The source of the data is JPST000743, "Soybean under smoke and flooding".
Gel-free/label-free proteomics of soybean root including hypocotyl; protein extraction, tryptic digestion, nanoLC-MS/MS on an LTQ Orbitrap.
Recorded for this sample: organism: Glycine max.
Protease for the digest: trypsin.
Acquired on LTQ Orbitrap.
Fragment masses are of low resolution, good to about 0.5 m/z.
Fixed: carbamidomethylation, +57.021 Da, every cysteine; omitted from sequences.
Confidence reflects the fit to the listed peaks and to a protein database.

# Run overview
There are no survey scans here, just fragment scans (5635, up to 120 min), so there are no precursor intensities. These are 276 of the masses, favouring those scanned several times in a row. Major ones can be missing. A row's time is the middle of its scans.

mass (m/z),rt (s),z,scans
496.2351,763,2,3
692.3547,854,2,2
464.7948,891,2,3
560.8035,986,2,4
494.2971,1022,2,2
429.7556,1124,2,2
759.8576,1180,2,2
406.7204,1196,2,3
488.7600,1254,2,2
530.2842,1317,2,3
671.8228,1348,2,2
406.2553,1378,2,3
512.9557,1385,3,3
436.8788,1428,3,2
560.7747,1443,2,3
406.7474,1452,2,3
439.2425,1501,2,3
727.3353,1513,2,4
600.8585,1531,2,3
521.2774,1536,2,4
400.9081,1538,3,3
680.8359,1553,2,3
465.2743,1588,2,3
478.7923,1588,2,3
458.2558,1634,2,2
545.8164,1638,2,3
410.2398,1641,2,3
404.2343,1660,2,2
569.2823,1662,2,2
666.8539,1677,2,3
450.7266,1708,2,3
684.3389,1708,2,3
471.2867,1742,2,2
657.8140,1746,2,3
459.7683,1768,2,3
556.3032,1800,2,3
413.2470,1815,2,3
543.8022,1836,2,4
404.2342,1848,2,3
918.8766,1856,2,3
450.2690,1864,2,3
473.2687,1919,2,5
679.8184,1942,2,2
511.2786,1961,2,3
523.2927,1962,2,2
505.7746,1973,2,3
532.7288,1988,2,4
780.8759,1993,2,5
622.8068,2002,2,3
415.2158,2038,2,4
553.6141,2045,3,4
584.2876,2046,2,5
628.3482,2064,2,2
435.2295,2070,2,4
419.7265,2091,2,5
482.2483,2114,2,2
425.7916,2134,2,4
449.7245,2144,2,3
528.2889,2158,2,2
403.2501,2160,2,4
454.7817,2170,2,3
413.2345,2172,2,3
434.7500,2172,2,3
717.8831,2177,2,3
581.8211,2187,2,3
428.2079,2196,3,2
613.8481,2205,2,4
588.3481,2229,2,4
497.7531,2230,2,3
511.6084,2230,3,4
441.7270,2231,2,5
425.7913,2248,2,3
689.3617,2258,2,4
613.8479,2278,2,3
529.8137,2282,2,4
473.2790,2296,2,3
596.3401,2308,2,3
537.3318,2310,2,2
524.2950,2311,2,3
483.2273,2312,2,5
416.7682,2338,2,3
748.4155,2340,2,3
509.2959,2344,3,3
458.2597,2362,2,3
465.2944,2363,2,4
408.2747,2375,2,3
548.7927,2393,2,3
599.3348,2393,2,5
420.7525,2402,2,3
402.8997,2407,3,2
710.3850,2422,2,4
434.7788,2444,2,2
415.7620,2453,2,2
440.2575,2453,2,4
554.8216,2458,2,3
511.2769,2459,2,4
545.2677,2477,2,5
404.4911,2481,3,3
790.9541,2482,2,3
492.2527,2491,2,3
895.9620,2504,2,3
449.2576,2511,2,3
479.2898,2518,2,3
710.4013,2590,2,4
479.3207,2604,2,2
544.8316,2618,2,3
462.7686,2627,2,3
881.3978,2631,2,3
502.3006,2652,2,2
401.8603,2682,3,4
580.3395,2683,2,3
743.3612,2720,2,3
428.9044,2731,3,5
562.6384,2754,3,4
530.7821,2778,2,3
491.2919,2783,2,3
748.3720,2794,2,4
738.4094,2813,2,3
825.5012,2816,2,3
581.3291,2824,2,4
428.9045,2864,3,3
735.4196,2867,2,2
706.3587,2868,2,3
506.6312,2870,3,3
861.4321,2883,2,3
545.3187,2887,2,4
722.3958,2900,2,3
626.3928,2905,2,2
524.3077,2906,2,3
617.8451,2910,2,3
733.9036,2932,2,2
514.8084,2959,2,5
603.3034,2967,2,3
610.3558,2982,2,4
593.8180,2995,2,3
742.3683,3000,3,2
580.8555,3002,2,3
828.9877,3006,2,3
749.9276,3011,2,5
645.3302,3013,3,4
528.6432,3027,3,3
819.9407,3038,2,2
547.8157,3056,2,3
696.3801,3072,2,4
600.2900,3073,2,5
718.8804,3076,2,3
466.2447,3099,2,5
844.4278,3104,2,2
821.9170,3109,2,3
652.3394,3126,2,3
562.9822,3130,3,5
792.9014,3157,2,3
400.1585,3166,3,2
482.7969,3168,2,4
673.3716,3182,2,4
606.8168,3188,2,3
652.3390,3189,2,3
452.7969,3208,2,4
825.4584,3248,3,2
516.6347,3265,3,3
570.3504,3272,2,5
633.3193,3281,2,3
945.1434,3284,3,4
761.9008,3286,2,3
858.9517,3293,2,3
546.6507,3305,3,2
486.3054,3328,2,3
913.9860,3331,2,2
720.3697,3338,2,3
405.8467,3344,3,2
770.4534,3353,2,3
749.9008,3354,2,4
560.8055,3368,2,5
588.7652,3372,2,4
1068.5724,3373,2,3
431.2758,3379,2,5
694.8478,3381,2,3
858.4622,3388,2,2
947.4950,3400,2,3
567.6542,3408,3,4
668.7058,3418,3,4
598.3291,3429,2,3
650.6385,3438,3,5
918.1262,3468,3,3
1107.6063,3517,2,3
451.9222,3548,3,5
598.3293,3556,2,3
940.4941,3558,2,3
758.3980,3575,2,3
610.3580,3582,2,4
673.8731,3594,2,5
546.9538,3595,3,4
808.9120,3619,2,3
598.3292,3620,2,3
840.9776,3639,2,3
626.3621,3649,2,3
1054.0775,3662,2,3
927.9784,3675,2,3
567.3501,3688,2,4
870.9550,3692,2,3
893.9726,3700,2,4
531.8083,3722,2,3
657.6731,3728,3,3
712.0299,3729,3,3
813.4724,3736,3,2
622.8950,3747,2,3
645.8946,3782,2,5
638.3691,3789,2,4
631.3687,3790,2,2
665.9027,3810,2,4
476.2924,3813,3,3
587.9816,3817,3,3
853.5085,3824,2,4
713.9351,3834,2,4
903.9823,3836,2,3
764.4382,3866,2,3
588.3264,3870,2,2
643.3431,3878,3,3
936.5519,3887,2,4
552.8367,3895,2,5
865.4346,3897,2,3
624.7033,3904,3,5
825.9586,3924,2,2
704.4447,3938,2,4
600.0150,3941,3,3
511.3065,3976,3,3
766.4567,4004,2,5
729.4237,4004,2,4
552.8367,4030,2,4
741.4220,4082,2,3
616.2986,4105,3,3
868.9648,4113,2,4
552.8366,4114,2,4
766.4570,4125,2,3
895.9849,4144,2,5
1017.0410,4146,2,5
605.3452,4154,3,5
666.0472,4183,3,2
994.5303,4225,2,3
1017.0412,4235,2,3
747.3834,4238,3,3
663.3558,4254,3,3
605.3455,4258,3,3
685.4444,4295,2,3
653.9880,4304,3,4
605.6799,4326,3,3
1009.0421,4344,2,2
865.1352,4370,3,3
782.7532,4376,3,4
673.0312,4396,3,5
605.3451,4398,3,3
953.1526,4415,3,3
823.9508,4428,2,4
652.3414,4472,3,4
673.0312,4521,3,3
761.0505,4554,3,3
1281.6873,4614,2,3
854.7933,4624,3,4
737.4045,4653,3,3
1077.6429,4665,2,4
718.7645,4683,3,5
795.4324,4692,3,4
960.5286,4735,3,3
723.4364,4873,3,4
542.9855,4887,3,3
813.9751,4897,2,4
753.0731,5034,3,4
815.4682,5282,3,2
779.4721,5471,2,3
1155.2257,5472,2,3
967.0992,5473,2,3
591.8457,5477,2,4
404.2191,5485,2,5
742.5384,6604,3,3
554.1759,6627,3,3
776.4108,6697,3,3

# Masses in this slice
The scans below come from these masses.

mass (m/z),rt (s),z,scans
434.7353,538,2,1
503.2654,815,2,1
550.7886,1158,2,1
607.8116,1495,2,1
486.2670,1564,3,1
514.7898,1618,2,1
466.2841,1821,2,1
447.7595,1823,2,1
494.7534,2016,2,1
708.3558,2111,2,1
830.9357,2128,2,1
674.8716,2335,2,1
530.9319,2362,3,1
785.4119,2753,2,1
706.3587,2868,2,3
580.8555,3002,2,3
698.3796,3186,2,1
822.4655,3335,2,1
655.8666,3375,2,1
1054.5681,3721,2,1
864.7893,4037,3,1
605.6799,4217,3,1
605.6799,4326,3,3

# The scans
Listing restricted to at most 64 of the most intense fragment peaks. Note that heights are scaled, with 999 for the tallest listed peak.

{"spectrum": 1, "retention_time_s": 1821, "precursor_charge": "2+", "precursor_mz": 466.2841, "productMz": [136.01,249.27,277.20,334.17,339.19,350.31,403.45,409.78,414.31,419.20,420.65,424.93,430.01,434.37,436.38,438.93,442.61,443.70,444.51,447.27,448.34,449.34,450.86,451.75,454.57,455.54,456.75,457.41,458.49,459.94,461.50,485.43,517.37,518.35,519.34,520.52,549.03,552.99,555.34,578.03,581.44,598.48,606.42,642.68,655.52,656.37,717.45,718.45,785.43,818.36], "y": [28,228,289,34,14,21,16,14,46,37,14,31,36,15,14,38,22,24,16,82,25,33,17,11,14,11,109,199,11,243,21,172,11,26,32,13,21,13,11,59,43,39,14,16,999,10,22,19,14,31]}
Matched peaks:
655.52  y7
277.20  b2
249.27  a2
457.41  prec-H2O 2+
485.43  y5
447.27  b4
414.31  y4
581.44  y6-NH3
598.48  y6
334.17  b3
136.01  immonium Y
518.35  b5
448.34  b4 M+1
656.37  y7 M+1
Potential peptides:
#1 LYGLAPVAK, probability 98%

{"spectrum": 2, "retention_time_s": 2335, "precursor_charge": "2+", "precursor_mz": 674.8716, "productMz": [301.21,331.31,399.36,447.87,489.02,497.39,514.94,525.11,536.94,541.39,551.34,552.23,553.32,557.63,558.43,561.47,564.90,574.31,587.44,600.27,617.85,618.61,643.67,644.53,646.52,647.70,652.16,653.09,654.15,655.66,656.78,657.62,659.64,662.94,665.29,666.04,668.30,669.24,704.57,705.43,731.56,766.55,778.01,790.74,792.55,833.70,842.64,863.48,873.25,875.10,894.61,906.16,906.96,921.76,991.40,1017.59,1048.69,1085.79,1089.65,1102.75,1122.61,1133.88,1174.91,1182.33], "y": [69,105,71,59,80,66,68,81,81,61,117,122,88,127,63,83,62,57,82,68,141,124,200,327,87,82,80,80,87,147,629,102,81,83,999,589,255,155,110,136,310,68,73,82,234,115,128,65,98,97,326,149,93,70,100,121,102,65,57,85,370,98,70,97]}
Matched peaks:
1122.61  y10
644.53  y6
894.61  y8
731.56  y7
792.55  b7
705.43  b6
557.63  y5
1174.91  a11
600.27  b5-H2O
1085.79  b10-H2O
447.87  y8 2+
Potential peptides:
#1 IIDLYSSPDVVK, probability 90%

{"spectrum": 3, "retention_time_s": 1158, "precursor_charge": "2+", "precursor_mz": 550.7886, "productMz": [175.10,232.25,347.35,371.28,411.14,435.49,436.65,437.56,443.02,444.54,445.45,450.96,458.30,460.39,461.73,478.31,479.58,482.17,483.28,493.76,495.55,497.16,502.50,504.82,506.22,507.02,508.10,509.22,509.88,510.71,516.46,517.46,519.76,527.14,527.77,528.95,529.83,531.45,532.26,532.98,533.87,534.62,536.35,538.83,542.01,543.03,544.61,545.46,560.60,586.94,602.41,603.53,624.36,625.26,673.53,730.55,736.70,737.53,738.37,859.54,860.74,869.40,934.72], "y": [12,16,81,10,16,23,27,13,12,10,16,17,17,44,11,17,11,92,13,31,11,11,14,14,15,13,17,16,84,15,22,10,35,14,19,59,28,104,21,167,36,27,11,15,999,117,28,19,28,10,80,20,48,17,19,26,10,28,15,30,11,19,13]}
Matched peaks:
542.01  prec-H2O 2+
531.45  y5
347.35  y3
602.41  y6
624.36  b7-NH3
460.39  y4
859.54  y9
737.53  b8-NH3
730.55  y8
532.26  y5 M+1
603.53  y6 M+1
625.26  b7-NH3 M+1
738.37  b8-NH3 M+1
860.74  y9 M+1
Potential peptides:
#1 QIEGAAAIDGR, probability 99%

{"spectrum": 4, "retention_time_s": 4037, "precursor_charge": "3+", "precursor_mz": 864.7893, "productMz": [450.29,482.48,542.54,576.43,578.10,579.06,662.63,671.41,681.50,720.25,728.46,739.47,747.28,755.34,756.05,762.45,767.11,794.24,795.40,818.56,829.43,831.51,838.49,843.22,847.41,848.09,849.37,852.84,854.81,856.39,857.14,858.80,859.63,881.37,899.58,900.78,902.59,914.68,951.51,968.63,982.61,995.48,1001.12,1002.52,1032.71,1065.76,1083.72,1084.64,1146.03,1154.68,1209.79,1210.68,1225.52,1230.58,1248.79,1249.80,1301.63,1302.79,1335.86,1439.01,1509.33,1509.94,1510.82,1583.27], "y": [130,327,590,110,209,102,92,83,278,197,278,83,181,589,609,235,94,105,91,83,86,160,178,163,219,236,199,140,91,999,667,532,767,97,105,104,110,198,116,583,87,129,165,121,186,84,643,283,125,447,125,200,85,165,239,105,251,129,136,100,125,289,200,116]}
Matched peaks:
1083.72  y10
542.54  y10 2+
755.34  b14 2+
968.63  y9-H2O
858.80  prec-H2O 3+
1154.68  y11
1509.94  b14
1084.64  y10 M+1
847.41  b16 2+
578.10  y11 2+
1510.82  b14 M+1
720.25  b13 2+
1032.71  b20 2+
838.49  b8 or b16-H2O 2+
1146.03  b22 2+
1209.79  b23 2+
899.58  y8
1439.01  b13
662.63  b12 2+
1065.76  y10-H2O
739.47  b7
Potential peptides:
#1 PLSLSQIVENIEDAPSPDASLLQR, probability 90%

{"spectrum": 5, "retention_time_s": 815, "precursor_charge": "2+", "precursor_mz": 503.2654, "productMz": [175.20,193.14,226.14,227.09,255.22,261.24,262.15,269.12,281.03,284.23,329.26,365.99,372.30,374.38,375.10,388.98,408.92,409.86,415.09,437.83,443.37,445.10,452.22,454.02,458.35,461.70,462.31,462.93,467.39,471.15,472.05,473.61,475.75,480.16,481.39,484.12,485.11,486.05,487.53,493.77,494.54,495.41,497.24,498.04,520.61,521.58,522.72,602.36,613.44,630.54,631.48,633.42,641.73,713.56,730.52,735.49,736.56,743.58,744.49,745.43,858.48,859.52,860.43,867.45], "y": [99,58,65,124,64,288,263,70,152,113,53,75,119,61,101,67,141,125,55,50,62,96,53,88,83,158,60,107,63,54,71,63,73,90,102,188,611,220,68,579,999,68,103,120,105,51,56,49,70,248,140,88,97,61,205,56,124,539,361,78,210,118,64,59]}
Matched peaks:
493.77  prec-H2O 2+
743.58  y6
261.24  y2
262.15  b2
630.54  y5
858.48  b7
372.30  y6 2+
859.52  b7 M+1
374.38  y3
Potential peptides:
#1 TCIQQINK selected as M+1, probability 98%

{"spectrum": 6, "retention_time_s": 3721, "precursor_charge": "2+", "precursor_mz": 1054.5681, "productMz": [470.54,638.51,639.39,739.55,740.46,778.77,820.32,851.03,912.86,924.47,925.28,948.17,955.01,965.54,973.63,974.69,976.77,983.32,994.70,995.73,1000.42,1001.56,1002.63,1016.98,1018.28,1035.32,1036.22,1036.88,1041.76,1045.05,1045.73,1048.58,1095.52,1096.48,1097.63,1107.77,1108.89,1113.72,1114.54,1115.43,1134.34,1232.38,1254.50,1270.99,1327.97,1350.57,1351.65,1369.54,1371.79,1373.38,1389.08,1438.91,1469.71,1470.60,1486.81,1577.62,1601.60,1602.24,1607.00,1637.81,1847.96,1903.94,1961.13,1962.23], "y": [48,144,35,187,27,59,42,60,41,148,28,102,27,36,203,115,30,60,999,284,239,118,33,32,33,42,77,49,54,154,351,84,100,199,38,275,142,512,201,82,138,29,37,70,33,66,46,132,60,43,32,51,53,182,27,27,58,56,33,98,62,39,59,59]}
Matched peaks:
994.70  y10
1045.73  prec-H2O 2+
995.73  y10 M+1
1107.77  y11
973.63  a8
1096.48  b9-H2O
739.55  y7
924.47  y17 2+
638.51  y6
1108.89  y11 M+1
1001.56  b8
1847.96  y17
851.03  y16 2+
1371.79  y13
470.54  y4
820.32  b7-H2O
639.39  y6 M+1
1002.63  b8 M+1
976.77  y10-H2O
1486.81  y14
740.46  y7 M+1
Potential peptides:
#1 IFFVN(+0.98)DTYLPSATPAPLLK, probability 98%

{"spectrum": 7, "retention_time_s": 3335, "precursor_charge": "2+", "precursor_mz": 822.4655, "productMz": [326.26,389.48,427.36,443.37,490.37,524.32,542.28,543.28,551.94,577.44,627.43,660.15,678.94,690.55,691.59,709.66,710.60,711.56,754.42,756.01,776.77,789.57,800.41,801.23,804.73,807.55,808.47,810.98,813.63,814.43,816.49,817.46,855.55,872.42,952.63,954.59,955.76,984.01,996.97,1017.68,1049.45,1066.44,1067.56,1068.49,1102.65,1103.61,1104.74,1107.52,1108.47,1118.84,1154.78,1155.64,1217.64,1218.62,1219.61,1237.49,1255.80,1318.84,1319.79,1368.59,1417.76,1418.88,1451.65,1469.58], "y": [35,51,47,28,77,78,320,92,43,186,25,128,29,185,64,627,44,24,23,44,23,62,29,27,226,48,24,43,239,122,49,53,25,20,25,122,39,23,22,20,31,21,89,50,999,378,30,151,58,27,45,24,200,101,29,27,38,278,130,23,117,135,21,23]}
Matched peaks:
1102.65  y10
709.66  y13 2+
1103.61  y10 M+1
542.28  b5
1318.84  y12
813.63  prec-H2O 2+
1217.64  y11
577.44  y5
690.55  y6
1319.79  y12 M+1
660.15  y12 2+
954.59  b9
1417.76  y13
1218.62  y11 M+1
543.28  b5 M+1
1067.56  b10
524.32  b5-H2O
490.37  y4
691.59  y6 M+1
789.57  y7
389.48  y3
1068.49  b10 M+1
427.36  b4
1154.78  b11
551.94  y10 2+
955.76  b9 M+1
1255.80  b12
326.26  b3
855.55  b8
1155.64  b11 M+1
754.42  b7
872.42  y8-H2O
Potential peptides:
#1 IIVTDPDTVLSTLTR, probability 99%

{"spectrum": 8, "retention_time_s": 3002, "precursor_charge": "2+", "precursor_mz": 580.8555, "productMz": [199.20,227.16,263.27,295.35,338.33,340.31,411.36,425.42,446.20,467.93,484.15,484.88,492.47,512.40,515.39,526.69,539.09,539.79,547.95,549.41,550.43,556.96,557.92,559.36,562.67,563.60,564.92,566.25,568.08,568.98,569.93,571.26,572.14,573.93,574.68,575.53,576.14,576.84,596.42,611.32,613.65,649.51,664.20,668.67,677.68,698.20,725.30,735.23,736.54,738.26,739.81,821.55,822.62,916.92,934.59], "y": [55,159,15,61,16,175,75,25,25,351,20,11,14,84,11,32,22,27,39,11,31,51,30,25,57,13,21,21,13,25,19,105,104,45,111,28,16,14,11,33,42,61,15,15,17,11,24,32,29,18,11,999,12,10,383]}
Matched peaks:
821.55  y7
934.59  y8
467.93  y8 2+
340.31  b3
227.16  b2
512.40  y4
411.36  y7 2+
649.51  b6
199.20  a2
611.32  y5
550.43  b5
736.54  b7
822.62  y7 M+1
Potential peptides:
#1 LILPLVSSYR, probability 99%

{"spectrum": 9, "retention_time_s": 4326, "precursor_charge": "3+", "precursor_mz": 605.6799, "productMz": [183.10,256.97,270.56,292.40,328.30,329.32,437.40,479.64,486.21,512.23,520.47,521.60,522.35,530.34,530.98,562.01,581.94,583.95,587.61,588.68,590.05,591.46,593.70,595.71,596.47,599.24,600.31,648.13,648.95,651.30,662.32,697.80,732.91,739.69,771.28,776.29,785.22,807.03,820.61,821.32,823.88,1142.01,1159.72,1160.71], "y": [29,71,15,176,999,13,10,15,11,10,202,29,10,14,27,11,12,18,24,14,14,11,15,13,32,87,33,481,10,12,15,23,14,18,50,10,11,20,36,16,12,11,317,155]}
Matched peaks: nothing assigned
Potential peptides: unassigned

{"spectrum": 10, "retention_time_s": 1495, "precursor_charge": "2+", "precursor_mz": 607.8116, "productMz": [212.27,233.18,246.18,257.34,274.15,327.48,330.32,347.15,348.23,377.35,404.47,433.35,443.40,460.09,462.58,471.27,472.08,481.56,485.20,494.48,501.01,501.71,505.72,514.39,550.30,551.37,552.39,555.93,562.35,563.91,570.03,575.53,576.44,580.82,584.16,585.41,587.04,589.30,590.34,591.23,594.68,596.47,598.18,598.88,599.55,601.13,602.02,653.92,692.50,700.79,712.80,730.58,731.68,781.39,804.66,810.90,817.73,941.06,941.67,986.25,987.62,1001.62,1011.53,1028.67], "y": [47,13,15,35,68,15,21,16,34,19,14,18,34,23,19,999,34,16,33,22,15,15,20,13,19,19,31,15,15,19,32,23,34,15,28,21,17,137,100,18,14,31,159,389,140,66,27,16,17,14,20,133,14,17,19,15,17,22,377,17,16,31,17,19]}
Matched peaks:
471.27  y10 2+
598.88  prec-H2O 2+
941.67  y10
730.58  y8
274.15  b2
576.44  y6
485.20  b4
731.68  y8 M+1
Potential peptides:
#1 WSPNPGATSIGK, probability 99%

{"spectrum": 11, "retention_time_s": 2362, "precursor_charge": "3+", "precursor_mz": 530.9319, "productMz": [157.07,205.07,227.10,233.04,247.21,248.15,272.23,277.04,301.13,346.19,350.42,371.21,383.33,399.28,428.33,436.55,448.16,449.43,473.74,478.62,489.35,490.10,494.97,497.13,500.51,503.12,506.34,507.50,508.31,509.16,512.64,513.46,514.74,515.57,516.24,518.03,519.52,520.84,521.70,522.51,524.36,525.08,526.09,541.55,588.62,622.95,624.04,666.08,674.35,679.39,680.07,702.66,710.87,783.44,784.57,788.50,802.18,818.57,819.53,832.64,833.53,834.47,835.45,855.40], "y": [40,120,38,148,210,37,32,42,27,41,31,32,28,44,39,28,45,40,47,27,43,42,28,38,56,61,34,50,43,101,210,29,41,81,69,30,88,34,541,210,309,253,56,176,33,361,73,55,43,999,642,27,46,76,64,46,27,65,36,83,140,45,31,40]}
Matched peaks:
679.39  y11 2+
622.95  y10 2+
524.36  prec-H2O 3+
541.55  y9 2+
233.04  b2
205.07  a2
509.16  b4
346.19  b3
855.40  y7
428.33  y7 2+
Potential peptides:
#1 TMIYPEPGFELHR selected as M+1, probability 98%

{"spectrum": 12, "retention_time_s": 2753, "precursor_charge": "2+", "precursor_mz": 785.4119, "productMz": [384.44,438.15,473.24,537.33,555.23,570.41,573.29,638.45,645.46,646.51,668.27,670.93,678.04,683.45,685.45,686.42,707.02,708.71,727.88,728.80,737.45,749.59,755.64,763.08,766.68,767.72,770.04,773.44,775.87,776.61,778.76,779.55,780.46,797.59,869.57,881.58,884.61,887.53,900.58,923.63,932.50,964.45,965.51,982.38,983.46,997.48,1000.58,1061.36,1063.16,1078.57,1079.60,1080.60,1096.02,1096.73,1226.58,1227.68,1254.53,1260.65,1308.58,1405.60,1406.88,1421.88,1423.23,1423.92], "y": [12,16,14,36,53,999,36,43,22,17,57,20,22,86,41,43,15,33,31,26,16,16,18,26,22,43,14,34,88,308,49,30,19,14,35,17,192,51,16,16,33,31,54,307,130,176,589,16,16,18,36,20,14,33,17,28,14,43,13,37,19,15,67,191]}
Matched peaks:
570.41  y4
1000.58  b10
776.61  prec-H2O 2+
982.38  b10-H2O
884.61  y7
1423.92  b13
997.48  y8
983.46  b10-H2O M+1
683.45  y5
668.27  b7-H2O
555.23  b6-H2O
887.53  b9
686.42  b7
1260.65  b12
685.45  y12 2+
573.29  b6
869.57  b9-H2O
773.44  b8
1096.73  y9
Potential peptides:
#1 SIDGTVLSNIPYYK, probability 99%

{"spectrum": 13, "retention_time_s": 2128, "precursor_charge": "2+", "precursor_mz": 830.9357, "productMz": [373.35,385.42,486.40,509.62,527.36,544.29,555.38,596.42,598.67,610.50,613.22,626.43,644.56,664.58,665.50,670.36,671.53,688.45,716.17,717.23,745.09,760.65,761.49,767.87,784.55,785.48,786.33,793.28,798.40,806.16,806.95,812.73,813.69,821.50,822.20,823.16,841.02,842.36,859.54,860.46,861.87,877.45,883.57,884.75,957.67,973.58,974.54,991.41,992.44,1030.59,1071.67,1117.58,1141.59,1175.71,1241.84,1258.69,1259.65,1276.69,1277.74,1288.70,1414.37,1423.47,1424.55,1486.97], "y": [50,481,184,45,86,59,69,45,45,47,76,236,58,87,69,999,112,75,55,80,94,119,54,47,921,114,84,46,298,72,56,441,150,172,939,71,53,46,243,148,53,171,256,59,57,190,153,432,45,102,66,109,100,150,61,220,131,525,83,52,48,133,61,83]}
Matched peaks:
670.36  y6
822.20  prec-H2O 2+
784.55  y7
1276.69  b13
385.42  y3
991.41  b10
883.57  y8
859.54  b9-H2O
1258.69  b13-H2O
973.58  b10-H2O
486.40  y4
877.45  b9
1175.71  b12
785.48  y7 M+1
671.53  y6 M+1
1117.58  y10
1030.59  y9
745.09  y14 2+
527.36  b6-NH3
1486.97  b15
1277.74  b13 M+1
613.22  b7-H2O
688.45  y13 2+
555.38  y5-H2O
1071.67  b11-NH3
544.29  b6
884.75  y8 M+1
1288.70  y12
373.35  b4
992.44  b10 M+1
Potential peptides:
#1 ATLSGNSFVNPSTPIR, probability 99%

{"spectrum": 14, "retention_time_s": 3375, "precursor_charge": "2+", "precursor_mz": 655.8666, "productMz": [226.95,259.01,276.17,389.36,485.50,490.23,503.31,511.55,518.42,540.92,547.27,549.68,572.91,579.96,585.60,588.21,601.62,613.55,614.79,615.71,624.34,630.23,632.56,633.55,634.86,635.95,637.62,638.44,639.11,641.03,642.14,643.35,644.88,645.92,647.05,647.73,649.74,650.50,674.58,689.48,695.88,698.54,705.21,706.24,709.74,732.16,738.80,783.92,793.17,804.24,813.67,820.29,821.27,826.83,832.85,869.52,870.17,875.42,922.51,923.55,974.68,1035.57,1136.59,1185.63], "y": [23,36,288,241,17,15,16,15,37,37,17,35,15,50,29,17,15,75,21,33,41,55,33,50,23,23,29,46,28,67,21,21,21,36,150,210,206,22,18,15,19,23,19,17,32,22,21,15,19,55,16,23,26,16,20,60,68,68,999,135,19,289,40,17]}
Matched peaks:
922.51  y7
1035.57  y8
276.17  b2
389.36  b3
647.73  prec-NH3 2+
647.05  prec-H2O 2+
923.55  y7 M+1
1136.59  b9
518.42  y8 2+
698.54  b6
Potential peptides:
#1 FQIPVIQFYR, probability 95%

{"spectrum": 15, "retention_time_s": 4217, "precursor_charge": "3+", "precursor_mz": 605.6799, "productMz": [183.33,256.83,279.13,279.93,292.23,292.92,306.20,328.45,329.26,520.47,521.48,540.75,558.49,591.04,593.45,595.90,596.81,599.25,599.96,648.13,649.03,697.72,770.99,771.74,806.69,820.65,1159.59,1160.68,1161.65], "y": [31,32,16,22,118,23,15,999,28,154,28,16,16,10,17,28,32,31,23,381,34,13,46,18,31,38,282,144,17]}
Matched peaks: nothing assigned
Potential peptides: no peptide assigned

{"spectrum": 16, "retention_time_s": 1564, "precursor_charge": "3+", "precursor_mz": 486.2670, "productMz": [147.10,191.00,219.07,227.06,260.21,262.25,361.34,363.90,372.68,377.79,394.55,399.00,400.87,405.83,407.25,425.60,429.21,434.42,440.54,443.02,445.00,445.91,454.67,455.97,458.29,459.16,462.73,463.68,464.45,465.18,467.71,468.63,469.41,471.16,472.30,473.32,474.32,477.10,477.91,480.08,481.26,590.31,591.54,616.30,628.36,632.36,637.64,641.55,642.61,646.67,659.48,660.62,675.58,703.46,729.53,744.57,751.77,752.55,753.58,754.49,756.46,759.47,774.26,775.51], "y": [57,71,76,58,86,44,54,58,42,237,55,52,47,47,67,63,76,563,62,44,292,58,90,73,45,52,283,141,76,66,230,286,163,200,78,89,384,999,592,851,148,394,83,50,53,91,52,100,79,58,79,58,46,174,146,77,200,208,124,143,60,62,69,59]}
Matched peaks:
434.42  b7 2+
590.31  y5
377.79  b6 2+
703.46  y6
754.49  b6
641.55  b5
361.34  y3
458.29  y4-H2O
262.25  y2
Potential peptides:
#1 RVEQQLINDVSR, probability 95%

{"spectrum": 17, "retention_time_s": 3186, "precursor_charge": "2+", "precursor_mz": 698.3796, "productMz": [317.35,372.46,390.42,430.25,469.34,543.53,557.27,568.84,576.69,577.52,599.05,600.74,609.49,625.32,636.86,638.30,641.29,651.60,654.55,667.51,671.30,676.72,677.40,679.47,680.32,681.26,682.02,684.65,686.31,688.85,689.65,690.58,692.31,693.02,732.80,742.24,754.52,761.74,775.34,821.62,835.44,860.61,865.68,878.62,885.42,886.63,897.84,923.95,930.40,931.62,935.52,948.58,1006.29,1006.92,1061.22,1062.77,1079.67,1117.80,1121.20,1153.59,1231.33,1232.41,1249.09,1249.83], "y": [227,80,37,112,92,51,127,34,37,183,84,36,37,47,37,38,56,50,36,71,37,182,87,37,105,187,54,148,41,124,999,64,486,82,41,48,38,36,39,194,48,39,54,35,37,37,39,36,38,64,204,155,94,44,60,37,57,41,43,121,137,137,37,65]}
Matched peaks:
689.65  prec-H2O 2+
317.35  y3
935.52  y8
821.62  y7
577.52  y10 2+
948.58  b8-H2O
557.27  b5-H2O
1153.59  y10
430.25  y4
1006.29  y9
1079.67  b9
543.53  y5
835.44  b7-H2O
Potential peptides:
#1 ELFANDYILGLK, probability 99%

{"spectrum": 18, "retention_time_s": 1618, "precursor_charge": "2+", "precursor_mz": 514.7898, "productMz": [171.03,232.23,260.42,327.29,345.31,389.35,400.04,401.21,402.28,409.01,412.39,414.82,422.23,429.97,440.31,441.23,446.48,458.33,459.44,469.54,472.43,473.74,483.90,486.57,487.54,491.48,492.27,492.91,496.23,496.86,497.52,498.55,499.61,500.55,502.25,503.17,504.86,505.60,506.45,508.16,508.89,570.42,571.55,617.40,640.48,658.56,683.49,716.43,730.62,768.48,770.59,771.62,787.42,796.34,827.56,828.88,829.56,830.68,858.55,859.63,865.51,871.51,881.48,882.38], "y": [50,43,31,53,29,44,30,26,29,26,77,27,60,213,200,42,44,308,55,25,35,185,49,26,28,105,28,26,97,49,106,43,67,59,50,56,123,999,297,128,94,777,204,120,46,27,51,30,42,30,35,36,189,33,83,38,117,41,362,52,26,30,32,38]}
Matched peaks:
505.60  prec-H2O 2+
858.55  y9
429.97  y9 2+
787.42  y8
617.40  y6
412.39  b5
859.63  y9 M+1
502.25  y5
171.03  b2
640.48  b7
389.35  y4
730.62  y7
865.51  b10-NH3
Potential peptides:
#1 AVAGLDLNGAK, probability 99%

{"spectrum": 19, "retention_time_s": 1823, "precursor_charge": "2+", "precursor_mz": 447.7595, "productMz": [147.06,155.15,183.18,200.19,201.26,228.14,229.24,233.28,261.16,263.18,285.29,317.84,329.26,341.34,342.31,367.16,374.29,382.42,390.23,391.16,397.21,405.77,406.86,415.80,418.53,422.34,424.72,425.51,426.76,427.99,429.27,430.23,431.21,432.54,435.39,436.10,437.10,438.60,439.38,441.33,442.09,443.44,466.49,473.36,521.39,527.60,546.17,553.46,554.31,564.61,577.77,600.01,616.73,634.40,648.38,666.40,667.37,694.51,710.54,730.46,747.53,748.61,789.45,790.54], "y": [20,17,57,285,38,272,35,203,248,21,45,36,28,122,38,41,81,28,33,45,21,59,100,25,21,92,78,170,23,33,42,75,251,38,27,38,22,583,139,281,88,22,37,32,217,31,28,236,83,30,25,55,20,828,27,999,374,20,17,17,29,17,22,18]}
Matched peaks:
634.40  y5
438.60  prec-H2O 2+
261.16  b2
521.39  y4
233.28  a2
422.34  y3
374.29  b3
473.36  b4
747.53  y6
147.06  y1
748.61  y6 M+1
Potential peptides:
#1 FLLVM(+15.99)QK, probability 75%

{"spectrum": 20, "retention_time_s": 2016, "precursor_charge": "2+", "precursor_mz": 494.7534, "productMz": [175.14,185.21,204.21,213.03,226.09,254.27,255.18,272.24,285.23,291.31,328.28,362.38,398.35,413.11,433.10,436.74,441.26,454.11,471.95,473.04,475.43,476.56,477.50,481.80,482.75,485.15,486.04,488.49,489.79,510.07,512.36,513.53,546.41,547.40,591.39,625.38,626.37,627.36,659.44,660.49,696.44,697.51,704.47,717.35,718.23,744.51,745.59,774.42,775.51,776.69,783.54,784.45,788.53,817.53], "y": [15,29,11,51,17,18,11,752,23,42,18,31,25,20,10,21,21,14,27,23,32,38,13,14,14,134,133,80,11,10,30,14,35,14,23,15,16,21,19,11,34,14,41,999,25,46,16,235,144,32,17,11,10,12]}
Matched peaks: nothing assigned
Potential peptides: unassigned

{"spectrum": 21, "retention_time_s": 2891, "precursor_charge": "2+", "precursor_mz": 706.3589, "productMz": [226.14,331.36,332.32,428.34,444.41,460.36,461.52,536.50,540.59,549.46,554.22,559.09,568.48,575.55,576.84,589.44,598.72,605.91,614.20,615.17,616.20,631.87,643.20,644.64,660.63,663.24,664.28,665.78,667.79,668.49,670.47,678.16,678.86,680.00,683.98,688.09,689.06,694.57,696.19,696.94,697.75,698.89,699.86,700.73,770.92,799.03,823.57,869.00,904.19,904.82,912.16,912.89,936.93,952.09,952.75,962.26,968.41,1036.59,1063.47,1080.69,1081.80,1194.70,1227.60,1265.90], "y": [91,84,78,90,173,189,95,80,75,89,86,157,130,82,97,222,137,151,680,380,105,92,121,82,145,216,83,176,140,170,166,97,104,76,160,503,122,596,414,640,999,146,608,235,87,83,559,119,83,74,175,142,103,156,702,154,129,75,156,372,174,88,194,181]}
Matched peaks:
697.75  prec-H2O 2+
952.75  y8
614.20  y10 2+
823.57  y7
1080.69  y9
589.44  b5
663.24  y11 2+
1227.60  y10
460.36  b4
1265.90  b11
1081.80  y9 M+1
444.41  y4
660.63  y6
968.41  b8
1194.70  b10
331.36  y3
Potential peptides:
#1 SPFQEYTDLLAK, probability 99%

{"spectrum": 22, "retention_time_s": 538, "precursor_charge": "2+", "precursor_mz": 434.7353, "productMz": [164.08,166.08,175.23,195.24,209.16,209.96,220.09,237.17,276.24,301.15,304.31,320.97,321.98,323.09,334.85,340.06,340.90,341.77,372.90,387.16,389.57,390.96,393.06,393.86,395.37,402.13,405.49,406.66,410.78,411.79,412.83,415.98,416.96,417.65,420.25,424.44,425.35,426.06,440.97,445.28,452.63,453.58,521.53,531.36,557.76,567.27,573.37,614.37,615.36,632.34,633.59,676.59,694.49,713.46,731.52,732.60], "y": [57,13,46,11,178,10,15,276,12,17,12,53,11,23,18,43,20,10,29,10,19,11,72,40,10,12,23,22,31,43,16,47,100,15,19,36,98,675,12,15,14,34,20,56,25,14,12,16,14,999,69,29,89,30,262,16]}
Matched peaks:
632.34  y5
426.06  prec-H2O 2+
237.17  b2
731.52  y6
209.16  a2
416.96  y3
694.49  b6
531.36  y4
175.23  y1
713.46  y6-H2O
732.60  y6 M+1
Potential peptides:
#1 HVTNLER, probability 99%

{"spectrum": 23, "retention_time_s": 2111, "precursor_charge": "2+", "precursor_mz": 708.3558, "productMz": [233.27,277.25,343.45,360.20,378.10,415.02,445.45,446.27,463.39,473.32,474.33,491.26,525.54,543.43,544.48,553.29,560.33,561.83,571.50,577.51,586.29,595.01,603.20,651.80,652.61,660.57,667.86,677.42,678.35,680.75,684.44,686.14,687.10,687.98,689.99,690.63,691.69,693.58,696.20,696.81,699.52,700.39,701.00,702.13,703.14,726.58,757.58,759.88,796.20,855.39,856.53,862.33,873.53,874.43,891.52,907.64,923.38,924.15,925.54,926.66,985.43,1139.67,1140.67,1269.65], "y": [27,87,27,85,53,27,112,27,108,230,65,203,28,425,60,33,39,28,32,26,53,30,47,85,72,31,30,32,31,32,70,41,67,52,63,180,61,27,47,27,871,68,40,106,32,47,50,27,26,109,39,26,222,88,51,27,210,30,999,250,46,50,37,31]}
Matched peaks:
925.54  y9
699.52  prec-H2O 2+
543.43  y5
926.66  y9 M+1
473.32  b4-H2O
873.53  b8
491.26  b4
855.39  b8-H2O
463.39  y9 2+ or a4
874.43  b8 M+1
277.25  b2
360.20  b3-H2O
544.48  y5 M+1
378.10  b3
1139.67  y11
856.53  b8-H2O M+1
560.33  a5
1140.67  y11 M+1
1269.65  b12
446.27  y4
Potential peptides:
#1 FETIPDGLPPSDK, probability 99%

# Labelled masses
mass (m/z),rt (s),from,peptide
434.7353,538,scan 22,HVTNLER
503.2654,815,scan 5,TCIQQINK selected as M+1
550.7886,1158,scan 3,QIEGAAAIDGR
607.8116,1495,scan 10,WSPNPGATSIGK
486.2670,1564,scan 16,RVEQQLINDVSR
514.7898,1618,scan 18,AVAGLDLNGAK
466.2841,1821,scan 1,LYGLAPVAK
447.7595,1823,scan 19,FLLVM(+15.99)QK (uncertain)
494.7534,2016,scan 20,unlabelled
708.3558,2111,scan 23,FETIPDGLPPSDK
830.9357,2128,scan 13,ATLSGNSFVNPSTPIR
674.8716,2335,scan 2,IIDLYSSPDVVK
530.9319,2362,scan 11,TMIYPEPGFELHR selected as M+1
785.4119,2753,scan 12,SIDGTVLSNIPYYK
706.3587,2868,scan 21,SPFQEYTDLLAK
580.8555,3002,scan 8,LILPLVSSYR
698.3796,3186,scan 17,ELFANDYILGLK
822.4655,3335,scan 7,IIVTDPDTVLSTLTR
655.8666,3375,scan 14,FQIPVIQFYR
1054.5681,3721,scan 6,IFFVN(+0.98)DTYLPSATPAPLLK
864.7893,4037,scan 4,PLSLSQIVENIEDAPSPDASLLQR
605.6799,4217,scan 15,unlabelled
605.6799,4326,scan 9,unlabelled